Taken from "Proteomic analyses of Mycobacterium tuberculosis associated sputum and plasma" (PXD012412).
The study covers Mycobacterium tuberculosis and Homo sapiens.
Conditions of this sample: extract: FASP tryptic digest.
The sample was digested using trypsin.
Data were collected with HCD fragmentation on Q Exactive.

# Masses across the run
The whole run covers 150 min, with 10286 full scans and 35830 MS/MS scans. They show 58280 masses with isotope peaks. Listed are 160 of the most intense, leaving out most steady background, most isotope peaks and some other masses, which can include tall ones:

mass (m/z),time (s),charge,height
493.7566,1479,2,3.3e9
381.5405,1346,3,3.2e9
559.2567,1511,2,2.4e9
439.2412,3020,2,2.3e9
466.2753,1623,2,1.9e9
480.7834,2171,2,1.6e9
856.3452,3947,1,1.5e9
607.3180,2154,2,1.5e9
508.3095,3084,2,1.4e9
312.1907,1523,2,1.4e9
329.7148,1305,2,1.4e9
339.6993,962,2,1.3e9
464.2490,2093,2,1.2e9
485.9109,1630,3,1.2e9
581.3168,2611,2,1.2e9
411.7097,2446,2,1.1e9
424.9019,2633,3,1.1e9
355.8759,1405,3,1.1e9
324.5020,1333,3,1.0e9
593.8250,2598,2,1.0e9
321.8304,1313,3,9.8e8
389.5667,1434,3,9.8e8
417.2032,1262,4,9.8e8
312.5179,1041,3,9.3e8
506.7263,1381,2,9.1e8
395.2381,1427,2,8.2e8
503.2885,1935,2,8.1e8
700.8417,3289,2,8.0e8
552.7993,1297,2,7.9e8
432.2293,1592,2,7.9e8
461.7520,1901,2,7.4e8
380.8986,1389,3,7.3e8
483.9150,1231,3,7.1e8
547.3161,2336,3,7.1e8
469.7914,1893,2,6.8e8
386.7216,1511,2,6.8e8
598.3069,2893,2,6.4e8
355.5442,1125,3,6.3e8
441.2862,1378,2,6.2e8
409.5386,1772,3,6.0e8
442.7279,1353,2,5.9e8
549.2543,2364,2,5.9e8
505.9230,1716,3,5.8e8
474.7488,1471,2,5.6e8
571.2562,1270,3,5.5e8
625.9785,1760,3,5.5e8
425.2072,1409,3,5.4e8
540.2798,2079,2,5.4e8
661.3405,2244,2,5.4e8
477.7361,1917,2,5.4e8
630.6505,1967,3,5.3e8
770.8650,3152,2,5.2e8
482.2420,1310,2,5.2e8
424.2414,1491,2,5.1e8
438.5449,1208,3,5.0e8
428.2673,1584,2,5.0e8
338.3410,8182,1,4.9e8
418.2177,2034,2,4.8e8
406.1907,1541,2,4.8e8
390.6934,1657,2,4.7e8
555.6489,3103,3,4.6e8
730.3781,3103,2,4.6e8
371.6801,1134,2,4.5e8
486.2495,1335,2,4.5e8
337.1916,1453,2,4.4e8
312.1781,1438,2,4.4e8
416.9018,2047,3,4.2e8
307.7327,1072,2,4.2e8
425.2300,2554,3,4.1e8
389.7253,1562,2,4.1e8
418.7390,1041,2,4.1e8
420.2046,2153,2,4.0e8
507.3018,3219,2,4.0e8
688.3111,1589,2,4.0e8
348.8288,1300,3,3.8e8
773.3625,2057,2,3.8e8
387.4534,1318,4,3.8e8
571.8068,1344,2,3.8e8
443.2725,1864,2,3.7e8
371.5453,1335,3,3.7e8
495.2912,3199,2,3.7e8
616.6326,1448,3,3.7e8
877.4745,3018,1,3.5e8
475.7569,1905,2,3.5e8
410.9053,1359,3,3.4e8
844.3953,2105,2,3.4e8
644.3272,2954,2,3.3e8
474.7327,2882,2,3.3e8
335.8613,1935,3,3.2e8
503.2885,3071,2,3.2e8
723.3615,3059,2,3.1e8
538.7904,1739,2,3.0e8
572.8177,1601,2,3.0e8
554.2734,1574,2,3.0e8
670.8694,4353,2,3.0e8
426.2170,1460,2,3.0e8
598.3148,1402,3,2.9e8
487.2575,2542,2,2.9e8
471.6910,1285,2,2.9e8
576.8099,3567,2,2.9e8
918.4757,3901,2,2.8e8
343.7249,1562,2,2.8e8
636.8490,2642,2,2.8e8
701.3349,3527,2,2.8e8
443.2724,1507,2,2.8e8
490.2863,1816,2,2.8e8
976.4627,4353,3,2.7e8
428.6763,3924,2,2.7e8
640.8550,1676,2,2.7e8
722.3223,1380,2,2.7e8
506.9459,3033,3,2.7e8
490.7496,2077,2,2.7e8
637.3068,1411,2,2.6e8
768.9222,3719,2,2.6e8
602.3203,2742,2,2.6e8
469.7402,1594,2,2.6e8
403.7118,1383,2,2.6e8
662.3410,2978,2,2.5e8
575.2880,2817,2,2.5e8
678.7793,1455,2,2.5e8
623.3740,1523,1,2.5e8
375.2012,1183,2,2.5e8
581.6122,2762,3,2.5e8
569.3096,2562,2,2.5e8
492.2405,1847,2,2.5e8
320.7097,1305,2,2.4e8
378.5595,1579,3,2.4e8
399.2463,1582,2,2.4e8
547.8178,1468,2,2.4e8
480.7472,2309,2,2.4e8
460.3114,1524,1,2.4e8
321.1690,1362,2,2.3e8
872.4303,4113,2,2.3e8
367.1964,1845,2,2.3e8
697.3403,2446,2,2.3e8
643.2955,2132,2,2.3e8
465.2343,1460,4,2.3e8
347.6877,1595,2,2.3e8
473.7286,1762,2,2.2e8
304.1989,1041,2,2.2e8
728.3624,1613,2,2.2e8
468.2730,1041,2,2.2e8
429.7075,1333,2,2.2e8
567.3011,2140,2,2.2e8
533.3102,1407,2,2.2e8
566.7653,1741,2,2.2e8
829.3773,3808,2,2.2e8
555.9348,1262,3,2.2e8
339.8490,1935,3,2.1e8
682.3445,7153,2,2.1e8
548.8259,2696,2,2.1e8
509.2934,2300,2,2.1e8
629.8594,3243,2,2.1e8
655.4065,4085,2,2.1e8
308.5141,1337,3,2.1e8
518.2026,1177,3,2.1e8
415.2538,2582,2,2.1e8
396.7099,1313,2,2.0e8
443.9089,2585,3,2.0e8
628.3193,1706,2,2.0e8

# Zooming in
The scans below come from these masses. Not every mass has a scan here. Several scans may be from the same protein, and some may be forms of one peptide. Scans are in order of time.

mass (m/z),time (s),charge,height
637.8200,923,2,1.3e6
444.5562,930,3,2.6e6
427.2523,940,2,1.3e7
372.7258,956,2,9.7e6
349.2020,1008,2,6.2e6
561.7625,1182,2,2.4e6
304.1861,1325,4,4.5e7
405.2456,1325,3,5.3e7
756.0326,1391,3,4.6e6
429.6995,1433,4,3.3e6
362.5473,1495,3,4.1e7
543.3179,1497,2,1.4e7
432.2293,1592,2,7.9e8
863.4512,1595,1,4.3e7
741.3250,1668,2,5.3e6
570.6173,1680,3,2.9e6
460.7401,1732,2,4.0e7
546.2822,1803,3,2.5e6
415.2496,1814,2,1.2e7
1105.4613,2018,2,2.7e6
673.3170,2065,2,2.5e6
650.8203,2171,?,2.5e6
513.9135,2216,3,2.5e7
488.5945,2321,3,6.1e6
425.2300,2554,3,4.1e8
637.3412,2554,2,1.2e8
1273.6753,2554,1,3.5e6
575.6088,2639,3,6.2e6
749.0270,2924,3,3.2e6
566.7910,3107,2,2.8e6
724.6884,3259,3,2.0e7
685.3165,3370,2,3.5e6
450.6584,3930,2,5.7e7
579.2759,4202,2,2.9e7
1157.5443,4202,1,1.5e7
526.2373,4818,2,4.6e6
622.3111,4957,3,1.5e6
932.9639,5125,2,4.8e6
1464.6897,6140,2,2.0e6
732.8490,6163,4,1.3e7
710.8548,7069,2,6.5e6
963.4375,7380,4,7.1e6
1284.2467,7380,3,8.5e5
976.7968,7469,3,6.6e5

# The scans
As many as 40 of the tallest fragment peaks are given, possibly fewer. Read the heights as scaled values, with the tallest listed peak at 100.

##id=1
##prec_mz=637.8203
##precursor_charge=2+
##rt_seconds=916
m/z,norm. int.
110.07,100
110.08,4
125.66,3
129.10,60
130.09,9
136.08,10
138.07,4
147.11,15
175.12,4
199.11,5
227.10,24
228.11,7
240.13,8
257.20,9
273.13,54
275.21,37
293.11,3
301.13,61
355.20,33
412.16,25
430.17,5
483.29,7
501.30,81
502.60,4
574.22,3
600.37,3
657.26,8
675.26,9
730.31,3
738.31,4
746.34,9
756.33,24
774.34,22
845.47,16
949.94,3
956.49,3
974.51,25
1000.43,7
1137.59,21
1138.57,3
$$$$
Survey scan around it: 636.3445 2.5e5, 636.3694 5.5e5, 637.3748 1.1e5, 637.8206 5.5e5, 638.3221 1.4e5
Identified fragments:
- 147.11: y1 +K
- 275.21: y2 +K
- 501.30: y4 +PE
- 600.37: y5 +V
- 845.47: y8 +GST
- 974.51: y9 +E
- 1137.59: y10 +Y
- 301.13: b2 +HY
- 430.17: b3 +E
- 574.22: b5 +GS
- 675.26: b6 +T
- 774.34: b7 +V
- 1000.43: b9 +PE
- 129.10: y1-18
- 130.09: y1-17
- 257.20: y2-18
- 483.29: y4-18
- 956.49: y9-18
- 412.16: b3-18
- 657.26: b6-18
- 756.33: b7-18
- 273.13: a2
- 746.34: a7
- 199.11: internal-PE-28
- 227.10: internal-PE
- 293.11: internal-YE
- 355.20: internal-PEK
- 110.07: imm. H
- 136.08: imm. Y
Leading candidate: HYEGSTVPEKK [0.99]

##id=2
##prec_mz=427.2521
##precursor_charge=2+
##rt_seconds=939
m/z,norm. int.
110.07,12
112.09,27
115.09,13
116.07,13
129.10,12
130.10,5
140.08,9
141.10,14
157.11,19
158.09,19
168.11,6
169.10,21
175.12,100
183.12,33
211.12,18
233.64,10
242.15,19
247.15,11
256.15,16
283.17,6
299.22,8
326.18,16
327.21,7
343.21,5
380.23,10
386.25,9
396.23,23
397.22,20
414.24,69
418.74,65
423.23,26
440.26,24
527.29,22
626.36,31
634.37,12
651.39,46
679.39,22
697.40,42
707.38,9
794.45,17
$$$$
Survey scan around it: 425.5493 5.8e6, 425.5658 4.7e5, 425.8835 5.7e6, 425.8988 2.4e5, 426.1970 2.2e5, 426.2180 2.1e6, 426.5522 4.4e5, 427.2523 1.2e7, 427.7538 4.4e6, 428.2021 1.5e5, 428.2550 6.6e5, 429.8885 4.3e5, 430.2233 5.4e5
Identified fragments:
- 175.12: y1 +R
- 343.21: y3 +PA
- 440.26: y4 +P
- 527.29: y5 +S
- 626.36: y6 +V
- 697.40: y7 +A
- 327.21: b3 +RAV
- 414.24: b4 +S
- 256.15: b5(2+) +P
- 679.39: b7 +PA
- 157.11: y1-18
- 158.09: y1-17
- 326.18: y3-17
- 423.23: y4-17
- 211.12: b2-17
- 396.23: b4-18
- 397.22: b4-17
- 247.15: b5-18(2+)
- 299.22: a3
- 386.25: a4
- 651.39: a7
- 418.74: precursor-17(2+)
- 141.10: internal-PA-28
- 169.10: internal-PA
- 112.09: imm. R-17
Leading candidate: RAVSPPAR [0.99]

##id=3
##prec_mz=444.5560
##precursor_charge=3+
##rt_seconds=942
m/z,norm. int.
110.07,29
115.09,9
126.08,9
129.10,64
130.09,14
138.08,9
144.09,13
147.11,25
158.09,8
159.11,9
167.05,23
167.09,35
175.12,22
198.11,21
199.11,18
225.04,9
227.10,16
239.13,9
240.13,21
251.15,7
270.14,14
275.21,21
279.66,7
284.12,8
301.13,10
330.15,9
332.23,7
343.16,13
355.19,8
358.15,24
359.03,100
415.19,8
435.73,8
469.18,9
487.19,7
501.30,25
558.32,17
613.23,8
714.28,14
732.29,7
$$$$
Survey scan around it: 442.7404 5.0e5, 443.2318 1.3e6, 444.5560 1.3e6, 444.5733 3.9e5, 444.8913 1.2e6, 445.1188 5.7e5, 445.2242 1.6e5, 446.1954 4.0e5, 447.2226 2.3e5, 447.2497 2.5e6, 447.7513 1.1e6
Compared with scan 1, this peptide measures about 57.02 Da heavier. The peaks in common include scan 1's y1, y2 and y4. Moved by the same mass: scan 1's b2 to 358.15, b3 to 487.19, b6 to 732.29.
Identified fragments:
- 147.11: y1 +K
- 275.21: y2 +K
- 501.30: y4 +PE
- 251.15: y4(2+)
- 358.15: b2 +H(cam)Y
- 487.19: b3 +E
- 732.29: b6 +GST
- 129.10: y1-18
- 130.09: y1-17
- 469.18: b3-18
- 613.23: b5-18
- 714.28: b6-18
- 167.09: a1
- 330.15: a2
- 355.19: internal-PEK
- 110.07: imm. H
Leading candidate: H(cam)YEGSTVPEKK [0.55]; (cam)-HYEGSTVPEKK [0.15]; HYE(cam)GSTVPEKK [0.05]

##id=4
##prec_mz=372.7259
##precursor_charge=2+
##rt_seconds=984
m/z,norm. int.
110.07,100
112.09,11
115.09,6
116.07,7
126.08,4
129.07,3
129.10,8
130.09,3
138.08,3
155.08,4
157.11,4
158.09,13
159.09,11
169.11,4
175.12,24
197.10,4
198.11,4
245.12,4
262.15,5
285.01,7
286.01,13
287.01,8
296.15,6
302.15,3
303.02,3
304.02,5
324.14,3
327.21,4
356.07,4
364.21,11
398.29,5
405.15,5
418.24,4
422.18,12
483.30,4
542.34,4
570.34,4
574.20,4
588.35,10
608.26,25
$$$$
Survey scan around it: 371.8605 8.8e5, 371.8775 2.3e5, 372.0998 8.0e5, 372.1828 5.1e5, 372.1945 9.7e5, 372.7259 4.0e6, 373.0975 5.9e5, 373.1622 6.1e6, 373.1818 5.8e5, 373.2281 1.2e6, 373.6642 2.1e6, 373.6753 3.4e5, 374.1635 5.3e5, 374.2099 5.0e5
Identified fragments:
- 175.12: y1 +R
- 262.15: y2 +S
- 418.24: y4 +VG
- 588.35: y6 +GL
- 327.21: b3 +RGL
- 483.30: b5 +VG
- 570.34: b6 +S
- 157.11: y1-18
- 158.09: y1-17
- 245.12: y2-17
- 302.15: y3-17
- 197.10: b2-17
- 542.34: a6
- 364.21: precursor-17(2+)
- 112.09: imm. R-17
Leading candidate: RGLVGSR [0.70]

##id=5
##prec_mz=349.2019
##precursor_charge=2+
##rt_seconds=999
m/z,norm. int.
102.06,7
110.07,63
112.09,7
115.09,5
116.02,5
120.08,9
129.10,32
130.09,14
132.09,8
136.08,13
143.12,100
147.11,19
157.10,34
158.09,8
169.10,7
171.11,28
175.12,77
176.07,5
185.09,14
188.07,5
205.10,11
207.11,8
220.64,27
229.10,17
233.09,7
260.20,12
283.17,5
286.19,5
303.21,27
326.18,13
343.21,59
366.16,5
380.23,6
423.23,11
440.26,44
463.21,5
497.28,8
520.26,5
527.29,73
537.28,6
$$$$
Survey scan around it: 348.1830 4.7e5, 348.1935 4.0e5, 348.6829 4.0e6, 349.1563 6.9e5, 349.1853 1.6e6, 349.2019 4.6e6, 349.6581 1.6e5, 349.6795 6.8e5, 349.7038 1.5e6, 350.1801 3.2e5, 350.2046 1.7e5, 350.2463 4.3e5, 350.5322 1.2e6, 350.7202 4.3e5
Against scan 2, the neutral mass is about 156.10 Da lighter. Shared peaks include that scan's y1, y3, y4 and y5. Shifted by that mass: scan 2's b3 to 171.11 (b2 here).
Identified fragments:
- 175.12: y1 +R
- 343.21: y3 +PA
- 440.26: y4 +P
- 220.64: y4(2+)
- 527.29: y5 +S
- 171.11: b2 +AV
- 158.09: y1-17
- 326.18: y3-17
- 423.23: y4-17
- 143.12: a2
- 157.10: internal-SP-28
- 169.10: internal-PA
- 185.09: internal-SP
- 112.09: imm. R-17
Leading candidate: AVSPPAR [0.95]

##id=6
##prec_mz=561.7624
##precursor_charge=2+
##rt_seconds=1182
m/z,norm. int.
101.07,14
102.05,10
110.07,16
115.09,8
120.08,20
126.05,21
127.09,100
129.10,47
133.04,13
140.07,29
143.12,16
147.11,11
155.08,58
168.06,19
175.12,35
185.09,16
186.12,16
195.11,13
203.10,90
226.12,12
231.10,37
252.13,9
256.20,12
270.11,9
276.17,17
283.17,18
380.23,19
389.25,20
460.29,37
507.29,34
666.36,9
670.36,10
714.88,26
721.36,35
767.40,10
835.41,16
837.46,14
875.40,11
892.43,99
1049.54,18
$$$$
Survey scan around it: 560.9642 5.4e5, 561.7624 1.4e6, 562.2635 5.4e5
Identified fragments:
- 175.12: y1 +R
- 276.17: y2 +T
- 389.25: y3 +L
- 460.29: y4 +A
- 721.36: y6 +C(cam)T
- 835.41: y7 +N
- 892.43: y8 +G
- 231.10: b2 +TE
- 875.40: y8-17
- 270.11: b3-18
- 203.10: a2
- 102.05: imm. E
- 133.04: imm. C(cam)
Leading candidate: TEGNC(cam)TALTR [0.99]

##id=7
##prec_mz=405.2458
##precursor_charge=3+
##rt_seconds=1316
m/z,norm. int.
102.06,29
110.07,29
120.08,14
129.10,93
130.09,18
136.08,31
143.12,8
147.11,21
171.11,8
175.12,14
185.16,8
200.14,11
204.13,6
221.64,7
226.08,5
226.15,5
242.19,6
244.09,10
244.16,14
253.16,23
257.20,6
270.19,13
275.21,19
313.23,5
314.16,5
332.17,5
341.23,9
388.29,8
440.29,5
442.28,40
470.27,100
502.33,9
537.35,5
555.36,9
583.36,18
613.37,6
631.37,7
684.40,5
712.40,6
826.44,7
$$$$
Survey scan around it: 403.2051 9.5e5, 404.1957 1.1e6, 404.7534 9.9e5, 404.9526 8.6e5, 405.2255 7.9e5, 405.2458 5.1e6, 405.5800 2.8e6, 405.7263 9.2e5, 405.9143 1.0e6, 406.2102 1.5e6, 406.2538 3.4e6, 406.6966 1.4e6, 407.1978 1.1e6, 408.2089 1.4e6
Identified fragments:
- 147.11: y1 +K
- 275.21: y2 +K
- 388.29: y3 +I
- 502.33: y4 +N
- 631.37: y5 +E
- 270.19: b2 +LR
- 341.23: b3 +A
- 470.27: b4 +E
- 583.36: b5 +I
- 712.40: b6 +E
- 826.44: b7 +N
- 129.10: y1-18
- 130.09: y1-17
- 257.20: y2-18
- 613.37: y5-18
- 253.16: b2-17
- 313.23: a3
- 442.28: a4
- 555.36: a5
- 684.40: a6
- 226.08: internal-EN-18
- 242.19: internal-IK
- 244.09: internal-EN
- 102.06: imm. E
Leading candidate: LRAEIENIKK [0.99]

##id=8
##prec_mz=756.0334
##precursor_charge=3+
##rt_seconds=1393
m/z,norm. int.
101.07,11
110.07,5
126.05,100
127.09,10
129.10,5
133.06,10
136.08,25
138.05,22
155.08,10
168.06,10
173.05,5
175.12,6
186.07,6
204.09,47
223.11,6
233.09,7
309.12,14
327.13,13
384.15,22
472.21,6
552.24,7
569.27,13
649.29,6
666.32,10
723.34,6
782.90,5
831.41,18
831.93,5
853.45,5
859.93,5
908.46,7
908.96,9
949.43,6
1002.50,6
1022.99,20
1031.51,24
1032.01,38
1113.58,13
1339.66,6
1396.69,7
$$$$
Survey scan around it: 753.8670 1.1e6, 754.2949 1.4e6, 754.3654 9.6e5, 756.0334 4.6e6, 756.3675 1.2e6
Identified fragments:
- 175.12: y1 +R
- 908.96: y18(2+)
- 1031.51: y21(2+) +GST
- 569.27: b12(2+)
- 1022.99: y21-17(2+)
- 101.07: imm. Q
- 110.07: imm. H
- 1032.01: y21(2+) 13C
Leading candidate: TTGSTSGRQSSSTAAHGSSDILR picked at isotope +2 [0.60]

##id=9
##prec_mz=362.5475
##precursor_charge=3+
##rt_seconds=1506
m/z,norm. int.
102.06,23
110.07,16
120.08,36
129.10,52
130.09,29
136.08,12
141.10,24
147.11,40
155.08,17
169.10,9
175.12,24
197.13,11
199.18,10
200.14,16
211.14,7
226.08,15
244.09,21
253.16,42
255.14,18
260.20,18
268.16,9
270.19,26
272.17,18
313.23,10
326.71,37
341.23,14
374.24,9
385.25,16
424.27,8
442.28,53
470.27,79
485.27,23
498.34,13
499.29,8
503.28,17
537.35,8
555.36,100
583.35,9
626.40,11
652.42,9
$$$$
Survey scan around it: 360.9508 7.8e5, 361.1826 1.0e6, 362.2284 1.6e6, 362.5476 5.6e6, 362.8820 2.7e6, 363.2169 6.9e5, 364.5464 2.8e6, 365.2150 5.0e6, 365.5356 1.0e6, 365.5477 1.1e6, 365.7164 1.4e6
Relative to scan 7, this peptide measures about 128.09 Da lighter. The peaks in common include that scan's b2, b3, b4, b5 and y1. Shifted by that mass: that scan's y3 to 260.20 (y2 here), y4 to 374.24 (y3 here), y5 to 503.28 (y4 here).
Identified fragments:
- 147.11: y1 +K
- 260.20: y2 +I
- 374.24: y3 +N
- 503.28: y4 +E
- 270.19: b2 +LR
- 341.23: b3 +A
- 470.27: b4 +E
- 583.35: b5 +I
- 129.10: y1-18
- 130.09: y1-17
- 485.27: y4-18
- 253.16: b2-17
- 313.23: a3
- 442.28: a4
- 555.36: a5
- 102.06: imm. E
Leading candidate: LRAEIENIK [0.99]

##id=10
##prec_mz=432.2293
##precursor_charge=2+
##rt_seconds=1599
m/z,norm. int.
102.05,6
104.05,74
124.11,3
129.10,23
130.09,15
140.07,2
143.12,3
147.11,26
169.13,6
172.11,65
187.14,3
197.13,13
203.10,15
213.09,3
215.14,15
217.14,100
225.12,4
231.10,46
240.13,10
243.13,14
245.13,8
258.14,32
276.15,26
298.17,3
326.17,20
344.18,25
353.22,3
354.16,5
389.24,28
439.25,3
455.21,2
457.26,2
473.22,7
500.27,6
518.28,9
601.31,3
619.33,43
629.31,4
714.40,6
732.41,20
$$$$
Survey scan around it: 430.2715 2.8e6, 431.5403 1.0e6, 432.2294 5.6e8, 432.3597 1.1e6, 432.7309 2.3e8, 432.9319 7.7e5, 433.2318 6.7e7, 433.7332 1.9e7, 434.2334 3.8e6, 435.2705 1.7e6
Identified fragments:
- 147.11: y1 +K
- 276.15: y2 +E
- 389.24: y3 +L
- 518.28: y4 +E
- 619.33: y5 +T
- 732.41: y6 +L
- 245.13: b2 +ML
- 129.10: y1-18
- 130.09: y1-17
- 258.14: y2-18
- 500.27: y4-18
- 601.31: y5-18
- 714.40: y6-18
- 217.14: a2
- 187.14: internal-LT-28
- 197.13: internal-LT-18
- 203.10: internal-TE-28
- 213.09: internal-TE-18
- 215.14: internal-LT
- 225.12: internal-EL-18
- 231.10: internal-TE
- 243.13: internal-EL
- 326.17: internal-LTE-18
- 344.18: internal-LTE
- 457.26: internal-LTEL
- 473.22: internal-TELE
- 102.05: imm. E
- 104.05: imm. M
Leading candidate: MLTELEK [0.99]

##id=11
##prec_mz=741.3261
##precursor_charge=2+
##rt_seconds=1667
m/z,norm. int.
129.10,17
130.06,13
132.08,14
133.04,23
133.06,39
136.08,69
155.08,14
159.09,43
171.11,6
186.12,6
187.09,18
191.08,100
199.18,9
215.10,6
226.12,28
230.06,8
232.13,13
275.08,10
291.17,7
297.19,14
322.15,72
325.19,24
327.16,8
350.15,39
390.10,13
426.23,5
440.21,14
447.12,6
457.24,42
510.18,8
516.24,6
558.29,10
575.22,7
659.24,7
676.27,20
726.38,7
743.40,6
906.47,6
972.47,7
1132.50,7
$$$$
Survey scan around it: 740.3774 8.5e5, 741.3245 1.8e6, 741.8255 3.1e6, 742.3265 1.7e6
Identified fragments:
- 133.06: y1 +N
- 232.13: y2 +V
- 457.24: y5 +PGA
- 558.29: y6 +T
- 743.40: y8 +GK
- 972.47: y10 +ND
- 1132.50: y11 +C(cam)
- 350.15: b2 +YW
- 510.18: b3 +C(cam)
- 215.10: y2-17
- 440.21: y5-17
- 726.38: y8-17
- 322.15: a2
- 155.08: internal-PG
- 171.11: internal-AV
- 186.12: internal-GK
- 226.12: internal-PGA
- 275.08: internal-C(cam)N
- 325.19: internal-PGAV
- 327.16: internal-TPGA
- 390.10: internal-C(cam)ND
- 447.12: internal-C(cam)NDG
- 133.04: imm. C(cam)
- 136.08: imm. Y
- 159.09: imm. W
Leading candidate: YWC(cam)NDGKTPGAVN [0.99]

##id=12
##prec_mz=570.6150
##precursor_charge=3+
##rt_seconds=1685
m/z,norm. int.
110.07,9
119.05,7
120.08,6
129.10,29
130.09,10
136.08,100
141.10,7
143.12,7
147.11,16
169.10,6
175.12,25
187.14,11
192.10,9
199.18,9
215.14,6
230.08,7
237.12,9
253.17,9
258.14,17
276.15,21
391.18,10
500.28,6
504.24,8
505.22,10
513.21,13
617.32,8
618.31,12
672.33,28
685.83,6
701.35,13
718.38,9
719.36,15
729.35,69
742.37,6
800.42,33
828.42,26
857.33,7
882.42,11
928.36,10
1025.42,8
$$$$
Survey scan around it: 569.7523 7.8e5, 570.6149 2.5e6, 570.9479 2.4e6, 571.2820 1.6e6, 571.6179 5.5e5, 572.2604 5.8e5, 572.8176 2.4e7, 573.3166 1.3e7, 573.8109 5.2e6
Identified fragments:
- 147.11: y1 +K
- 276.15: y2 +E
- 391.18: y3 +N(deam)
- 505.22: y4 +N
- 618.31: y5 +L
- 719.36: y6 +T
- 882.42: y7 +Y
- 500.28: b4
- 672.33: b6 +GD
- 729.35: b7 +G
- 828.42: b8 +V
- 129.10: y1-18
- 130.09: y1-17
- 258.14: y2-18
- 253.17: b2-17
- 701.35: a7
- 800.42: a8
- 187.14: internal-TL-28
- 215.14: internal-TL
- 230.08: internal-NN(deam)
- 136.08: imm. Y
Leading candidate: LRTEGDGVYTLNN(deam)EK [0.98]

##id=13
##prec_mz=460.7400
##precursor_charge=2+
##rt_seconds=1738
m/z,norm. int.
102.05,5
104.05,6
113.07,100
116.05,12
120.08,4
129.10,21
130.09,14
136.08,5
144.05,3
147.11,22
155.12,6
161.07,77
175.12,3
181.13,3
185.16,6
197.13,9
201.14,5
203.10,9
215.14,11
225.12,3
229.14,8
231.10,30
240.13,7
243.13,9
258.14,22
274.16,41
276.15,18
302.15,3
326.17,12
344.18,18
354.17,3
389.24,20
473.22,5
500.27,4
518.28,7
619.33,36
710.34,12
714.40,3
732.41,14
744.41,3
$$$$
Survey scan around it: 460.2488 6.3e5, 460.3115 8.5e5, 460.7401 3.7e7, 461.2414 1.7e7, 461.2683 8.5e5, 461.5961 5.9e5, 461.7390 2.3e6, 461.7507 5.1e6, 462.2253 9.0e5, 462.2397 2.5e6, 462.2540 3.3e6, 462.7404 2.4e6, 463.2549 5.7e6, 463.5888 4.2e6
Relative to scan 10, this peptide measures about 57.02 Da heavier. Shared peaks include scan 10's y1, y2, y3, y4, y5 and y6. Shifted by that mass: that scan's b2 to 302.15.
Identified fragments:
- 147.11: y1 +K
- 276.15: y2 +E
- 389.24: y3 +L
- 518.28: y4 +E
- 619.33: y5 +T
- 732.41: y6 +L
- 302.15: b2 +(cam)-ML
- 129.10: y1-18
- 130.09: y1-17
- 258.14: y2-18
- 500.27: y4-18
- 714.40: y6-18
- 161.07: a1
- 274.16: a2
- 197.13: internal-LT-18
- 203.10: internal-TE-28
- 215.14: internal-LT
- 225.12: internal-EL-18
- 231.10: internal-TE
- 243.13: internal-EL
- 326.17: internal-LTE-18
- 344.18: internal-LTE
- 473.22: internal-TELE
- 102.05: imm. E
- 104.05: imm. M
Leading candidate: (cam)-MLTELEK [0.80]; M(cam)LTELEK [0.10]

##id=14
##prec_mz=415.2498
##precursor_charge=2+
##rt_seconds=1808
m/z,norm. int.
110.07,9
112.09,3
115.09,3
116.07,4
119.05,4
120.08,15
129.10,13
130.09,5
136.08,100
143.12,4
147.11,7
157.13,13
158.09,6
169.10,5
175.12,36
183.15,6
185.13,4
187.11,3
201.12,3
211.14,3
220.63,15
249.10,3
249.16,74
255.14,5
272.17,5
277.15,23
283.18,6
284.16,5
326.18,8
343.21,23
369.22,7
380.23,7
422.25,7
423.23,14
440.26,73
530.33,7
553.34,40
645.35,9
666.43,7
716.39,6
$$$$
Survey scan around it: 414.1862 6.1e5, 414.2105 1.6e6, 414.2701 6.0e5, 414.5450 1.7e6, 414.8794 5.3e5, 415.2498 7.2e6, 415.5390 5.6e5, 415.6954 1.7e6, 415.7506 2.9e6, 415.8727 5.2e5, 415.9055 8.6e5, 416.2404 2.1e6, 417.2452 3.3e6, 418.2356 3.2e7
Identified fragments:
- 147.11: y1 +K
- 423.23: b4
- 129.10: y1-18
- 130.09: y1-17
- 277.15: y2-17
- 110.07: imm. H
- 120.08: imm. F
Leading candidate: TLHAIFK [0.90]

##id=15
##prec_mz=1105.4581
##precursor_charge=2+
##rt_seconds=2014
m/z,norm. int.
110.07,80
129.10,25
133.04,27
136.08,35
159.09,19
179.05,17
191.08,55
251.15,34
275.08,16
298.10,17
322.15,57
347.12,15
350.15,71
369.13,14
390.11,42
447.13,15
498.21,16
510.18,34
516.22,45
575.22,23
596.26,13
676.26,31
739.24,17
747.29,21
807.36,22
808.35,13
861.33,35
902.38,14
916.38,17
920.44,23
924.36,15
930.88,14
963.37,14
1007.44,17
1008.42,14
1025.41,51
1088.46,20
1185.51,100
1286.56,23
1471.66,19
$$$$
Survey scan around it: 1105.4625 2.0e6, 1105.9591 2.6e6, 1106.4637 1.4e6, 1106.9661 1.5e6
Compared with scan 11, this peptide measures about 728.26 Da heavier. Shared peaks include scan 11's b2 and b3. Moved by the same mass: that scan's y1 to 861.33 (y7 here), y5 to 1185.51 (y11 here), y6 to 1286.56 (y12 here), y8 to 1471.66 (y14 here).
Identified fragments:
- 179.05: y1 +C(cam)
- 516.22: y4 +HLS
- 676.26: y5 +C(cam)
- 747.29: y6 +A
- 861.33: y7 +N
- 1088.46: y10 +GAV
- 1185.51: y11 +P
- 1286.56: y12 +T
- 1471.66: y14 +GK
- 930.88: y17(2+) +C(cam)ND
- 350.15: b2 +YW
- 510.18: b3 +C(cam)
- 739.24: b5 +ND
- 924.36: b7 +GK
- 1025.41: b8 +T
- 916.38: b16(2+)
- 498.21: y4-18
- 1007.44: b18-18(2+)
- 322.15: a2
- 251.15: internal-HL
- 275.08: internal-C(cam)N
- 298.10: internal-C(cam)H
- 347.12: internal-WC(cam)
- 369.13: internal-AC(cam)H
- 390.11: internal-C(cam)ND
- 447.13: internal-C(cam)NDG
- 110.07: imm. H
- 133.04: imm. C(cam)
- 136.08: imm. Y
- 159.09: imm. W
Leading candidate: YWC(cam)NDGKTPGAVNAC(cam)HLSC(cam) [0.99]

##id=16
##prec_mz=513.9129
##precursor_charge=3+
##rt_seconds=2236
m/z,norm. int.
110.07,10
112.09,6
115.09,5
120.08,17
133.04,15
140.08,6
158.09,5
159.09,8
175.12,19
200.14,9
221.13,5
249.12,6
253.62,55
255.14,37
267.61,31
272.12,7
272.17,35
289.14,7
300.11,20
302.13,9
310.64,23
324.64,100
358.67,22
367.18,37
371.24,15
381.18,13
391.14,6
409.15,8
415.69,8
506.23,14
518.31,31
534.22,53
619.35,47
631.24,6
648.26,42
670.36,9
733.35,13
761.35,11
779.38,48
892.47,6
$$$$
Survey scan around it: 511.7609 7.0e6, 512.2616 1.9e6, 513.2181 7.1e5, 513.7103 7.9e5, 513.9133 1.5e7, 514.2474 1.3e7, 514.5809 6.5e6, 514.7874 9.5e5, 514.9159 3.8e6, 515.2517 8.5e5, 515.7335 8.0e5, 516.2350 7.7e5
Identified fragments: none made
Leading candidate: no peptide assigned

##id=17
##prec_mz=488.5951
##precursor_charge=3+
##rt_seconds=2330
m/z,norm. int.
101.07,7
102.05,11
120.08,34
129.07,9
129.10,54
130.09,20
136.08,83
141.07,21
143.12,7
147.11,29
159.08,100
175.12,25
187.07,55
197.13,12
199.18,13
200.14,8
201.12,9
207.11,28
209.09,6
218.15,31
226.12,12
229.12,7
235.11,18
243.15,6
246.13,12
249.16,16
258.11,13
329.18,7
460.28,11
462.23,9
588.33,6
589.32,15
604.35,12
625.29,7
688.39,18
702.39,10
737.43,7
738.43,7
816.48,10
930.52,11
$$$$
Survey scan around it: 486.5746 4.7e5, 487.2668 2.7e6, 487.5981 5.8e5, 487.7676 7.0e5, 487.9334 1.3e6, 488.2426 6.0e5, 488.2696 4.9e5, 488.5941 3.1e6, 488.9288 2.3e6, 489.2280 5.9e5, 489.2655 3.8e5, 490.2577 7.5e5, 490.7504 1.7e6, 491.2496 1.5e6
Identified fragments:
- 147.11: y1 +K
- 218.15: y2 +A
- 460.28: y4 +LE
- 589.32: y5 +E
- 688.39: y6 +V
- 816.48: y7 +K
- 930.52: y8 +N
- 187.07: b2 +DA
- 258.11: b3 +A
- 129.10: y1-18
- 130.09: y1-17
- 200.14: y2-18
- 201.12: y2-17
- 329.18: y3-18
- 159.08: a2
- 207.11: internal-AY-28
- 229.12: internal-VE
- 235.11: internal-AY
- 243.15: internal-NK
- 102.05: imm. E
- 136.08: imm. Y
Leading candidate: DAAYLNKVELEAK [0.99]

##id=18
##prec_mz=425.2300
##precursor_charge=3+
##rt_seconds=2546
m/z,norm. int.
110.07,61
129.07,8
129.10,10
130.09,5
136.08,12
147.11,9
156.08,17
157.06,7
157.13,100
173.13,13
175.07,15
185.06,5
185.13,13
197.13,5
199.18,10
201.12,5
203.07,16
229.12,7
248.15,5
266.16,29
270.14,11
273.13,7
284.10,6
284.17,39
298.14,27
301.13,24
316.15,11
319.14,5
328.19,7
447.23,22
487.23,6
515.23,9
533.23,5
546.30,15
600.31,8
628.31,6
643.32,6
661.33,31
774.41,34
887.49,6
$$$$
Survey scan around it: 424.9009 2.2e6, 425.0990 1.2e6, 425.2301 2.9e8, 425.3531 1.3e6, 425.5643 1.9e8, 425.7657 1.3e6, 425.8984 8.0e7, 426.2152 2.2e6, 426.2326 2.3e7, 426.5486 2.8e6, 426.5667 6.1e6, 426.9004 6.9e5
Identified fragments:
- 447.23: y4
- 546.30: y5 +V
- 774.41: y7 +DL
- 887.49: y8 +L
- 229.12: b2 +EV
- 201.12: a2
Leading candidate: EVASLDLVSQGR [0.90]

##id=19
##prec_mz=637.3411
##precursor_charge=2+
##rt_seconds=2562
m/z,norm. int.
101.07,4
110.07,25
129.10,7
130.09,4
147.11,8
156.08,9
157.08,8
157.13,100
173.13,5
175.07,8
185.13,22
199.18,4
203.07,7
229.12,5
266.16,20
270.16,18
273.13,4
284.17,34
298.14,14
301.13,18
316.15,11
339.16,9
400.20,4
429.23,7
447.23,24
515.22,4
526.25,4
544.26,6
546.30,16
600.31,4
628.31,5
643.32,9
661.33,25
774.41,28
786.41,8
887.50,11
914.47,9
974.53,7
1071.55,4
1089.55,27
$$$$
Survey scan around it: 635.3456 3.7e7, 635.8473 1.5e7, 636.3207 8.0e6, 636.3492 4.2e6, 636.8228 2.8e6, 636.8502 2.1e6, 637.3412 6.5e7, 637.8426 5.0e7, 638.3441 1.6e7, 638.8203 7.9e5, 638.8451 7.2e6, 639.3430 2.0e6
Same neutral mass as scan 18, at another charge and at about the same time. Recurring here: that scan's b2, y4, y5, y7 and y8.
Identified fragments:
- 447.23: y4
- 546.30: y5 +V
- 774.41: y7 +DL
- 887.50: y8 +L
- 974.53: y9 +S
- 229.12: b2 +EV
- 101.07: imm. Q
Leading candidate: EVASLDLVSQGR [0.98]

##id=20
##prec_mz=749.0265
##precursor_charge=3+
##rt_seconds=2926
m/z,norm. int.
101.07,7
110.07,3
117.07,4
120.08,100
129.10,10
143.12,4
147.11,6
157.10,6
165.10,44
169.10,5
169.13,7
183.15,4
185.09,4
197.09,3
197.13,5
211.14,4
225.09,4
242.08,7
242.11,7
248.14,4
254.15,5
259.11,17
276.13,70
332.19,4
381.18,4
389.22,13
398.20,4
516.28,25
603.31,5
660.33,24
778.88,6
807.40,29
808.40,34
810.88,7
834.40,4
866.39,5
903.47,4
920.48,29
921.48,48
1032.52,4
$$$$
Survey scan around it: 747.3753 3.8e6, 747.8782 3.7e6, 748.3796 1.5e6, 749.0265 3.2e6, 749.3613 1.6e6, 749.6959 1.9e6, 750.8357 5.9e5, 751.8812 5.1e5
Identified fragments:
- 147.11: y1 +K
- 381.18: y3 +M(ox)S
- 810.88: y14(2+)
- 242.11: b2 +(cam)-SP
- 398.20: b4 +VG
- 129.10: y1-18
- 778.88: y14-64(2+)
- 866.39: y15-17(2+)
- 117.07: a1
- 254.15: internal-PVG
- 101.07: imm. Q
- 110.07: imm. H
- 120.08: imm. F
Leading candidate: (cam)-SPVGVQPILNEHTFC(cam)AGM(ox)SK [0.35]

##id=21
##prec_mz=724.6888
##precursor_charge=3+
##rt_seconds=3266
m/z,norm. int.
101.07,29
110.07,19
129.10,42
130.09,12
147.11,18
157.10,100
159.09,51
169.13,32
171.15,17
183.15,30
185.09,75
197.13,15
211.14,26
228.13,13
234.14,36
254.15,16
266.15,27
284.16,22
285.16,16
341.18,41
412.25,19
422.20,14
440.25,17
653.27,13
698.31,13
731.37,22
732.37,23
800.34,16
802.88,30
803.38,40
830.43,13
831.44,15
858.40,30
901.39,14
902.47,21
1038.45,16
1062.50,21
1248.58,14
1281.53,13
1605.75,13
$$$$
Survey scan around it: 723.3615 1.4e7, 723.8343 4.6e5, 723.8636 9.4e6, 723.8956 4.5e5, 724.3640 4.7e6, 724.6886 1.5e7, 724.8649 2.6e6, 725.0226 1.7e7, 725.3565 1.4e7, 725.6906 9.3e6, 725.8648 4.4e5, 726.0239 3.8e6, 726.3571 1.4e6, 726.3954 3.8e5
Identified fragments:
- 147.11: y1 +K
- 234.14: y2 +S
- 653.27: y6
- 800.34: y7 +F
- 901.39: y8 +T
- 1038.45: y9 +H
- 1281.53: y11 +NE
- 802.88: y14(2+) +PIL
- 185.09: b2 +SP
- 284.16: b3 +V
- 341.18: b4 +G
- 440.25: b5 +V
- 129.10: y1-18
- 130.09: y1-17
- 858.40: y15-17(2+)
- 266.15: b3-18
- 157.10: a2
- 412.25: a5
- 169.13: internal-PV-28
- 183.15: internal-PI-28
- 197.13: internal-PV
- 211.14: internal-PI
- 228.13: internal-VQ
- 254.15: internal-PVG
- 285.16: internal-GVQ
- 101.07: imm. Q
- 110.07: imm. H
- 803.38: y14(2+) 13C
Leading candidate: SPVGVQPILNEHTFC(cam)AGMSK [0.99]

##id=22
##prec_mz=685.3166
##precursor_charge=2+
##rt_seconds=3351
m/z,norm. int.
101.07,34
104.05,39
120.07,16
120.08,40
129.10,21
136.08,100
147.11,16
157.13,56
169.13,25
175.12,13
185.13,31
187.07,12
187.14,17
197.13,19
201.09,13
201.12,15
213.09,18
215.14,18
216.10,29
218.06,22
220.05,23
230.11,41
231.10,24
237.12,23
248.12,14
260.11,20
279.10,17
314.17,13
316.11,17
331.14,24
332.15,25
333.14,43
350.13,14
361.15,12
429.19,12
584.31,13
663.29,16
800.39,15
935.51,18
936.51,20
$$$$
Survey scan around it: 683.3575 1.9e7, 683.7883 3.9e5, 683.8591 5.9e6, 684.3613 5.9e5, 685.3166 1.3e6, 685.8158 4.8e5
Identified fragments:
- 120.07: y1 +T
- 248.12: y2 +Q
- 185.13: b2 +AL
- 663.29: b6
- 230.11: y2-18
- 231.10: y2-17
- 361.15: y3-18
- 157.13: a2
- 314.17: internal-AEL
- 316.11: internal-DAE
- 350.13: internal-YDA
- 429.19: internal-DAEL
- 101.07: imm. Q
- 104.05: imm. M
- 136.08: imm. Y
Leading candidate: ALYDAELSQMQT [0.75]

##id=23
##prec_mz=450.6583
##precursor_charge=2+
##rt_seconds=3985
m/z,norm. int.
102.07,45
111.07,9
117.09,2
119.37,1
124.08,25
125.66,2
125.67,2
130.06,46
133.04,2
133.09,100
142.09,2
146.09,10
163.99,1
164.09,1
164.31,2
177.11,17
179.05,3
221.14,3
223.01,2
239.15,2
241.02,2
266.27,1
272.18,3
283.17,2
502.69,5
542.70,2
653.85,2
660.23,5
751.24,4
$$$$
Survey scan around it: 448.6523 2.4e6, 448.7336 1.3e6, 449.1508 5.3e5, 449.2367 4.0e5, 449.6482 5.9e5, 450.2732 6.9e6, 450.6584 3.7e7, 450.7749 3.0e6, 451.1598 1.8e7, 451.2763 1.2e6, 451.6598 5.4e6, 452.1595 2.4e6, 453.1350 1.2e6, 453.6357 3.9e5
Identified fragments: none made
Leading candidate: unassigned

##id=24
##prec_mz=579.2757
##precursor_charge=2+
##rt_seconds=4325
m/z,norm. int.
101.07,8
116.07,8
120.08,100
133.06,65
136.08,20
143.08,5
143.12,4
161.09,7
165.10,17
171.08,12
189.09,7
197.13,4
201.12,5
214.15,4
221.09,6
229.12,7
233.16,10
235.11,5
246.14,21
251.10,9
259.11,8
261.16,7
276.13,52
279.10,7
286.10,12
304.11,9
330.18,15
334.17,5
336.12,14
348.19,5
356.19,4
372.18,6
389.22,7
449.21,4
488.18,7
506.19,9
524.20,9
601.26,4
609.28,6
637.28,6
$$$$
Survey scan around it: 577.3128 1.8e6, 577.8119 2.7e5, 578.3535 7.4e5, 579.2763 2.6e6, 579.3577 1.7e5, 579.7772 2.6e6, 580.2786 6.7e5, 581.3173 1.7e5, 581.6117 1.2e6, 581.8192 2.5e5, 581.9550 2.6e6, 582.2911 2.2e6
Identified fragments:
- 133.06: y1 +N
- 246.14: y2 +I
- 189.09: b2 +ST
- 304.11: b3 +D
- 524.20: b5 +YG
- 637.28: b6 +I
- 229.12: y2-17
- 356.19: y3-18
- 171.08: b2-18
- 286.10: b3-18
- 506.19: b5-18
- 161.09: a2
- 609.28: a6
- 221.09: internal-YG
- 233.16: internal-IF-28
- 251.10: internal-DY-28
- 261.16: internal-IF
- 276.13: internal-FQ
- 279.10: internal-DY
- 334.17: internal-YGI
- 336.12: internal-DYG
- 389.22: internal-IFQ
- 449.21: internal-DYGI
- 101.07: imm. Q
- 120.08: imm. F
- 136.08: imm. Y
Leading candidate: STDYGIFQIN [0.99]

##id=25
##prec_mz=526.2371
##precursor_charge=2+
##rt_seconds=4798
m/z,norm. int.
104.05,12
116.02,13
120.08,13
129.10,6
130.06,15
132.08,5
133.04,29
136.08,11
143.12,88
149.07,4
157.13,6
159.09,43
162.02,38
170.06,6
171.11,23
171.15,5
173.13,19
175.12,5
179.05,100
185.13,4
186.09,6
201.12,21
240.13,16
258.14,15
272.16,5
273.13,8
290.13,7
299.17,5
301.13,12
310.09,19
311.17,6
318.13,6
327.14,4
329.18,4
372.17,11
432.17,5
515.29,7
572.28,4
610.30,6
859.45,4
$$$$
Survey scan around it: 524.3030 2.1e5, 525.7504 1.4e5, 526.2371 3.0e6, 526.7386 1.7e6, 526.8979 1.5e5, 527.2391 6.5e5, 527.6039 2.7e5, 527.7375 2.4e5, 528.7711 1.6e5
Identified fragments:
- 179.05: y1 +C(cam)
- 310.09: y2 +M
- 171.11: b2 +GI
- 258.14: b3 +S
- 240.13: b3-18
- 143.12: a2
- 157.13: internal-LA-28
- 173.13: internal-IS-28
- 185.13: internal-LA
- 186.09: internal-AN
- 201.12: internal-IS
- 272.16: internal-SLA
- 273.13: internal-NW-28
- 290.13: internal-WM-28
- 299.17: internal-LAN
- 301.13: internal-NW
- 318.13: internal-WM
- 372.17: internal-ANW
- 432.17: internal-NWM
- 104.05: imm. M
- 133.04: imm. C(cam)
- 159.09: imm. W
Leading candidate: GISLANWMC(cam) [0.95]

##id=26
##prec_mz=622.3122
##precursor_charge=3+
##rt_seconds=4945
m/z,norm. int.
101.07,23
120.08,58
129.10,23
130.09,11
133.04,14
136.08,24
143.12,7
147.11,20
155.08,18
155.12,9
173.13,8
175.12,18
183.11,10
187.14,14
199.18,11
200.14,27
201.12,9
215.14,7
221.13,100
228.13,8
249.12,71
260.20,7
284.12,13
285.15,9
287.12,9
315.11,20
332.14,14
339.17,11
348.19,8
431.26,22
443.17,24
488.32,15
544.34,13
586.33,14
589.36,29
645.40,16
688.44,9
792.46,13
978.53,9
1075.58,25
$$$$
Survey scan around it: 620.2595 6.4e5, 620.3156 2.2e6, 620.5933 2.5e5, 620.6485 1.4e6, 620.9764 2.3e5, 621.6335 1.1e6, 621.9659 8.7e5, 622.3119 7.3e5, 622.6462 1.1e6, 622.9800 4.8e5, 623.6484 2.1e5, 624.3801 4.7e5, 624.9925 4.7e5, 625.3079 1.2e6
Identified fragments:
- 147.11: y1 +K
- 260.20: y2 +I
- 431.26: y4 +GN
- 544.34: y5 +L
- 645.40: y6 +T
- 792.46: y7 +F
- 978.53: y9 +GE
- 1075.58: y10 +P
- 249.12: b2 +TF
- 348.19: b3 +V
- 129.10: y1-18
- 130.09: y1-17
- 221.13: a2
- 155.08: internal-PG
- 187.14: internal-TL-28
- 200.14: internal-NI-28
- 215.14: internal-TL
- 228.13: internal-NI
- 284.12: internal-PGE
- 285.15: internal-LGN
- 315.11: internal-PGC(cam)
- 443.17: internal-PGC(cam)Q
- 101.07: imm. Q
- 120.08: imm. F
- 133.04: imm. C(cam)
Leading candidate: TFVPGC(cam)QPGEFTLGNIK [0.99]

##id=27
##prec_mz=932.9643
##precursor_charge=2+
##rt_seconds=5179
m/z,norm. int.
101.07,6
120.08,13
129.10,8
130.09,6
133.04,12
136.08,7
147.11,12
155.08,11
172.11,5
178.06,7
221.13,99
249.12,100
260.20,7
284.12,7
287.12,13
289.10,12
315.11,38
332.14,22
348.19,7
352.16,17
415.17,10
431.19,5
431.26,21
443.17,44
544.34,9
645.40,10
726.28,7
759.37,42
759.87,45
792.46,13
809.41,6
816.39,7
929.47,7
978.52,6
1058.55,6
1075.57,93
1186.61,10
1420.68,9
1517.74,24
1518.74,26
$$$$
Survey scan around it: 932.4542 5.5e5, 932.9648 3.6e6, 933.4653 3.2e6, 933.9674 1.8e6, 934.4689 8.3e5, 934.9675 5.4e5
Same neutral mass as scan 26, at another charge, but 4 min later. Recurring here: that scan's b3, y1, y2, y4, y5, y7, y9 and y10.
Identified fragments:
- 147.11: y1 +K
- 260.20: y2 +I
- 431.26: y4 +GN
- 544.34: y5 +L
- 792.46: y7 +FT
- 978.52: y9 +GE
- 1075.57: y10 +P
- 1420.68: y13 +GC(cam)Q
- 1517.74: y14 +P
- 759.37: y14(2+)
- 249.12: b2 +TF
- 348.19: b3 +V
- 129.10: y1-18
- 130.09: y1-17
- 1058.55: y10-17
- 1186.61: y11-17
- 221.13: a2
- 155.08: internal-PG
- 284.12: internal-PGE
- 289.10: internal-C(cam)Q
- 315.11: internal-PGC(cam)
- 443.17: internal-PGC(cam)Q
- 101.07: imm. Q
- 120.08: imm. F
- 133.04: imm. C(cam)
- 759.87: y14(2+) 13C
- 1518.74: y14 13C
Leading candidate: TFVPGC(cam)QPGEFTLGNIK [0.99]

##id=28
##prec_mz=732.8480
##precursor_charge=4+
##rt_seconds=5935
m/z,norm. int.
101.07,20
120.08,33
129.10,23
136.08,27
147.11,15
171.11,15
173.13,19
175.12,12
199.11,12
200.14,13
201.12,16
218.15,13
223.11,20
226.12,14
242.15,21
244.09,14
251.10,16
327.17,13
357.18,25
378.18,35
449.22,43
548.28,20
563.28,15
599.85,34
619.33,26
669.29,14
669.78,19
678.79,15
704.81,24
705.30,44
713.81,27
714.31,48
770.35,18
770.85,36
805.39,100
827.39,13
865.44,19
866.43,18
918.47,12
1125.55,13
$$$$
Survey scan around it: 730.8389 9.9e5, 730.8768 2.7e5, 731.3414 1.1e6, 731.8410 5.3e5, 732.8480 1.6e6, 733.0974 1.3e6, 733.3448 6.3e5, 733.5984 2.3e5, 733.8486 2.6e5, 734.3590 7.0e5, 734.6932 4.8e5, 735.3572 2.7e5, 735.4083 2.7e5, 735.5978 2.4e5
Identified fragments:
- 147.11: y1 +K
- 218.15: y2 +A
- 378.18: y3 +C(cam)
- 449.22: y4 +A
- 548.28: y5 +V
- 619.33: y6 +A
- 805.39: y8 +AD
- 918.47: y9 +I
- 199.11: b2 +TP
- 327.17: b4 +GA
- 713.81: b14(2+)
- 770.35: b15(2+) +L
- 129.10: y1-18
- 200.14: y2-18
- 201.12: y2-17
- 669.29: b13-18(2+)
- 669.78: b13-17(2+)
- 704.81: b14-18(2+)
- 705.30: b14-17(2+)
- 171.11: a2
- 226.12: internal-PGA
- 242.15: internal-LQ
- 244.09: internal-QD
- 357.18: internal-LQD
- 101.07: imm. Q
- 770.85: b15(2+) 13C
Leading candidate: TPGAVNAC(cam)HLSC(cam)SALLQDNIADAVAC(cam)AK picked at isotope +1 [0.80]; TPGAVN(deam)AC(cam)HLSC(cam)SALLQDNIADAVAC(cam)AK [0.05]

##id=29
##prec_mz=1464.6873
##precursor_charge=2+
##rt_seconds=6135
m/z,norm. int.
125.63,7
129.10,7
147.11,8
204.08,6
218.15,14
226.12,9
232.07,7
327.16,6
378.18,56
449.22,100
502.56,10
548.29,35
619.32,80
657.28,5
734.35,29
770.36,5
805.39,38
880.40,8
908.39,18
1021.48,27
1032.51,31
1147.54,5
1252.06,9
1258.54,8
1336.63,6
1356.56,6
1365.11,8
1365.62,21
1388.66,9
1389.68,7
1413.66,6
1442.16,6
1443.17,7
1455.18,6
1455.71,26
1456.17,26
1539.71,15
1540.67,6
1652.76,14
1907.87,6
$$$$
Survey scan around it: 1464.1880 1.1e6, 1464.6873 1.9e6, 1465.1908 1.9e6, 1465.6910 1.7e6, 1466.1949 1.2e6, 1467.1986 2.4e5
Identified fragments:
- 147.11: y1 +K
- 218.15: y2 +A
- 378.18: y3 +C(cam)
- 449.22: y4 +A
- 548.29: y5 +V
- 619.32: y6 +A
- 734.35: y7 +D
- 805.39: y8 +A
- 1032.51: y10 +NI
- 1147.54: y11 +D
- 1388.66: y13 +LQ
- 1336.63: y25(2+)
- 1413.66: y27(2+) +PG
- 327.16: b4
- 908.39: b9
- 1021.48: b10 +L
- 1539.71: b15
- 770.36: b15(2+)
- 1652.76: b16 +L
- 129.10: y1-18
- 880.40: a9
- 1455.18: precursor-18(2+)
- 1455.71: precursor-17(2+)
- 204.08: internal-AC(cam)-28
- 226.12: internal-PGA
- 232.07: internal-AC(cam)
Leading candidate: TPGAVNAC(cam)HLSC(cam)SALLQDNIADAVAC(cam)AK picked at isotope +1 [0.50]; TPGAVNAC(cam)HLSC(cam)SALLQ(deam)DNIADAVAC(cam)AK [0.40]

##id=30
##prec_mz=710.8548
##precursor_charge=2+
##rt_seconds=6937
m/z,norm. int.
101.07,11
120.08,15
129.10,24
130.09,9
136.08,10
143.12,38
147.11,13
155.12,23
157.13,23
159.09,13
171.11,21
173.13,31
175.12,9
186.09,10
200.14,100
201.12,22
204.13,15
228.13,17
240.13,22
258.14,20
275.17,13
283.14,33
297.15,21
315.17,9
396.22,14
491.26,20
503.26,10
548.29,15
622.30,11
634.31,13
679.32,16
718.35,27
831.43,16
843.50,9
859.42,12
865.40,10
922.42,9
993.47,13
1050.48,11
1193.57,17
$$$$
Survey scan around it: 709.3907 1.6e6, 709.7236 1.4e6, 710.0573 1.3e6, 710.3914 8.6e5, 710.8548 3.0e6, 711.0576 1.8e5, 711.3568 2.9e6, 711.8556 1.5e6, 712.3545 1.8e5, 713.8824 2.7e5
Identified fragments:
- 147.11: y1 +K
- 491.26: y4 +C(cam)LA
- 622.30: y5 +M
- 922.42: y7 +NW
- 993.47: y8 +A
- 1193.57: y10 +SL
- 228.13: b2 +(cam)-GI
- 315.17: b3 +S
- 129.10: y1-18
- 130.09: y1-17
- 201.12: y2-17
- 297.15: b3-18
- 200.14: a2
- 159.09: imm. W
Leading candidate: (cam)-GISLANWMC(cam)LAK [0.75]

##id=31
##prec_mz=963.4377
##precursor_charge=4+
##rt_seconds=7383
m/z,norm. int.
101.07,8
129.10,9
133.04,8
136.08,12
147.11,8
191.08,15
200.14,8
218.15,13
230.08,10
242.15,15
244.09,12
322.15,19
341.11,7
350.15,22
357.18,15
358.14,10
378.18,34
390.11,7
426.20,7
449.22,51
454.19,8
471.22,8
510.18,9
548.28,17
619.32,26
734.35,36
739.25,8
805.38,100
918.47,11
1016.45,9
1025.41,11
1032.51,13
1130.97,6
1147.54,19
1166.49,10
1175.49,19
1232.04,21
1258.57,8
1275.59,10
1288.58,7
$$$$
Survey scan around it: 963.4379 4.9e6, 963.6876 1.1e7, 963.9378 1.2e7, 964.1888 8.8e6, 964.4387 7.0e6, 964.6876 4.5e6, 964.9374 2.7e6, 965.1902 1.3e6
Compared with scan 15, this peptide measures about 1640.82 Da heavier. Shared peaks include that scan's b2, b3, b5 and b8.
Identified fragments:
- 147.11: y1 +K
- 218.15: y2 +A
- 378.18: y3 +C(cam)
- 449.22: y4 +A
- 548.28: y5 +V
- 619.32: y6 +A
- 734.35: y7 +D
- 805.38: y8 +A
- 918.47: y9 +I
- 1032.51: y10 +N
- 1147.54: y11 +D
- 1275.59: y12 +Q
- 350.15: b2 +YW
- 510.18: b3 +C(cam)
- 739.25: b5 +ND
- 1025.41: b8 +GKT
- 1175.49: b21(2+)
- 1232.04: b22(2+) +L
- 129.10: y1-18
- 200.14: y2-18
- 1258.57: y12-17
- 1130.97: b20-18(2+)
- 1166.49: b21-18(2+)
- 322.15: a2
- 230.08: internal-ND
- 242.15: internal-LQ
- 244.09: internal-QD
- 357.18: internal-LQD
- 358.14: internal-QDN
- 390.11: internal-C(cam)ND
- 471.22: internal-LQDN
- 101.07: imm. Q
- 133.04: imm. C(cam)
- 136.08: imm. Y
Leading candidate: YWC(cam)NDGKTPGAVNAC(cam)HLSC(cam)SALLQDNIADAVAC(cam)AK [0.99]

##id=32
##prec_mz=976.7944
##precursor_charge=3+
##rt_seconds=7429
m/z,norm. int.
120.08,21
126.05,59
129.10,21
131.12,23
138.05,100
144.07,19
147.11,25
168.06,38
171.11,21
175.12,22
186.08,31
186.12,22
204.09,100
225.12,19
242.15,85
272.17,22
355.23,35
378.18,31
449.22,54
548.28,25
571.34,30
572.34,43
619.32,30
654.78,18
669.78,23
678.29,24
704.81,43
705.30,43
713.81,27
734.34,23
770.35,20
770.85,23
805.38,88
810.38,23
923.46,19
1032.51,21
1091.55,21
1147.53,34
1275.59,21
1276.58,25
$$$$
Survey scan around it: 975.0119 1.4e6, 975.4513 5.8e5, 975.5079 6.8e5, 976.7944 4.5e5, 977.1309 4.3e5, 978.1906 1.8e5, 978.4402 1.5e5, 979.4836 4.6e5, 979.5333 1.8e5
Identified fragments:
- 147.11: y1 +K
- 378.18: y3 +C(cam)A
- 449.22: y4 +A
- 548.28: y5 +V
- 619.32: y6 +A
- 734.34: y7 +D
- 805.38: y8 +A
- 1032.51: y10 +NI
- 1147.53: y11 +D
- 1275.59: y12 +Q
- 678.29: b13(2+)
- 713.81: b14(2+) +A
- 770.35: b15(2+) +L
- 129.10: y1-18
- 669.78: b13-17(2+)
- 704.81: b14-18(2+)
- 705.30: b14-17(2+)
- 171.11: a2
- 242.15: internal-LQ
- 355.23: internal-LLQ
- 770.85: b15(2+) 13C
- 1276.58: y12 13C
Leading candidate: TPGAVNAC(cam)HLSC(cam)SALLQDNIADAVAC(cam)AK picked at isotope +1 [0.85]

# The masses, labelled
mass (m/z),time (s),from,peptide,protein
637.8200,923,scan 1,HYEGSTVPEKK,HP
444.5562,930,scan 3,H(cam)YEGSTVPEKK (uncertain),"HP, if the peptide is right"
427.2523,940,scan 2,RAVSPPAR,CRISP3
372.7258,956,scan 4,RGLVGSR (uncertain),-
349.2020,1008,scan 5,AVSPPAR,CRISP3
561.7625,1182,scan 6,TEGNC(cam)TALTR,CRNN
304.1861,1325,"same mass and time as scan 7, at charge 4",LRAEIENIKK,"KRT4 (or a close relative), a contaminant"
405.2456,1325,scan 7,LRAEIENIKK,"KRT4 (or a close relative), a contaminant"
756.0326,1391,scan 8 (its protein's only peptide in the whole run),TTGSTSGRQSSSTAAHGSSDILR picked at isotope +2 (uncertain),"MUC16, if the peptide is right (rests on one peptide)"
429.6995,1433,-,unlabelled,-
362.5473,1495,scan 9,LRAEIENIK,"KRT4 (or a close relative), a contaminant"
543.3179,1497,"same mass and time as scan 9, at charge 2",LRAEIENIK,"KRT4 (or a close relative), a contaminant"
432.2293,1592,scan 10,MLTELEK,S100A8
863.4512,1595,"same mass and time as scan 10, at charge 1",MLTELEK,S100A8
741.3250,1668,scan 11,YWC(cam)NDGKTPGAVN,LYZ
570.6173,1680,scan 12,LRTEGDGVYTLNN(deam)EK,HP
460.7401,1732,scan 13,(cam)-MLTELEK (site uncertain),S100A8
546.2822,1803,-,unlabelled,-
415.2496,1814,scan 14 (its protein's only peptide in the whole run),TLHAIFK,ONECUT1 (rests on one peptide)
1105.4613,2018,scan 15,YWC(cam)NDGKTPGAVNAC(cam)HLSC(cam),LYZ
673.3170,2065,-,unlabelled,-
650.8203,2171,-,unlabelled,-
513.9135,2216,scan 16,unlabelled,-
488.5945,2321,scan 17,DAAYLNKVELEAK,"KRT4 (or a close relative), a contaminant"
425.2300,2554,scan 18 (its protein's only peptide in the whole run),EVASLDLVSQGR,Conserved protein (I6XG43) (rests on one peptide)
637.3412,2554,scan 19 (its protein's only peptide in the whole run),EVASLDLVSQGR,Conserved protein (I6XG43) (rests on one peptide)
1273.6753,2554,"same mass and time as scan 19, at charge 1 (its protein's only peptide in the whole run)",EVASLDLVSQGR,Conserved protein (I6XG43) (rests on one peptide)
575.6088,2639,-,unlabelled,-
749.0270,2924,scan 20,(cam)-SPVGVQPILNEHTFC(cam)AGM(ox)SK (only a guess),"HP, if the peptide is right"
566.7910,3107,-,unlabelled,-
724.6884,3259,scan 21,SPVGVQPILNEHTFC(cam)AGMSK,HP
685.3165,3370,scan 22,ALYDAELSQMQT (uncertain),"KRT6A (or a close relative), a contaminant, if the peptide is right"
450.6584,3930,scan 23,unlabelled,-
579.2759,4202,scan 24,STDYGIFQIN,LYZ
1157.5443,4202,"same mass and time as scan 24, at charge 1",STDYGIFQIN,LYZ
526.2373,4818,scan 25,GISLANWMC(cam),LYZ
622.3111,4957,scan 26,TFVPGC(cam)QPGEFTLGNIK,LCN2
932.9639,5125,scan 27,TFVPGC(cam)QPGEFTLGNIK,LCN2
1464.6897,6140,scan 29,TPGAVNAC(cam)HLSC(cam)SALLQDNIADAVAC(cam)AK picked at isotope +1 (uncertain),LYZ
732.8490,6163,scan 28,TPGAVNAC(cam)HLSC(cam)SALLQDNIADAVAC(cam)AK picked at isotope +1 (uncertain),LYZ
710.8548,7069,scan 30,(cam)-GISLANWMC(cam)LAK (uncertain),"LYZ, if the peptide is right"
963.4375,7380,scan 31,YWC(cam)NDGKTPGAVNAC(cam)HLSC(cam)SALLQDNIADAVAC(cam)AK,LYZ
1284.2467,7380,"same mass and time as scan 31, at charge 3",YWC(cam)NDGKTPGAVNAC(cam)HLSC(cam)SALLQDNIADAVAC(cam)AK,LYZ
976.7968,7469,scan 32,TPGAVNAC(cam)HLSC(cam)SALLQDNIADAVAC(cam)AK picked at isotope +1,LYZ

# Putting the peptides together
- Scans 1, 12 and 21: 3 peptides of Haptoglobin (HP, P00738). These scans cover residues 117-131, 312-322 and 326-345 of its 406 residues. Scans 3 and 20 may belong here too.
- Scans 2 and 5: 2 peptides of Cysteine-rich secretory protein 3 (CRISP3, P54108). These scans cover residues 51-58 of its 245 residues.
- Scans 7, 9 and 17: 3 peptides of Keratin, type II cytoskeletal 4 (KRT4, P19013), a common contaminant. These scans cover residues 249-261 and 365-374 of its 520 residues.
- Scans 11, 15, 24, 25, 28, 29, 31 and 32: 6 peptides of Lysozyme C (LYZ, P61626). These scans cover residues 40-48, 69-78 and 81-115 of its 148 residues. Scan 30 may belong here too.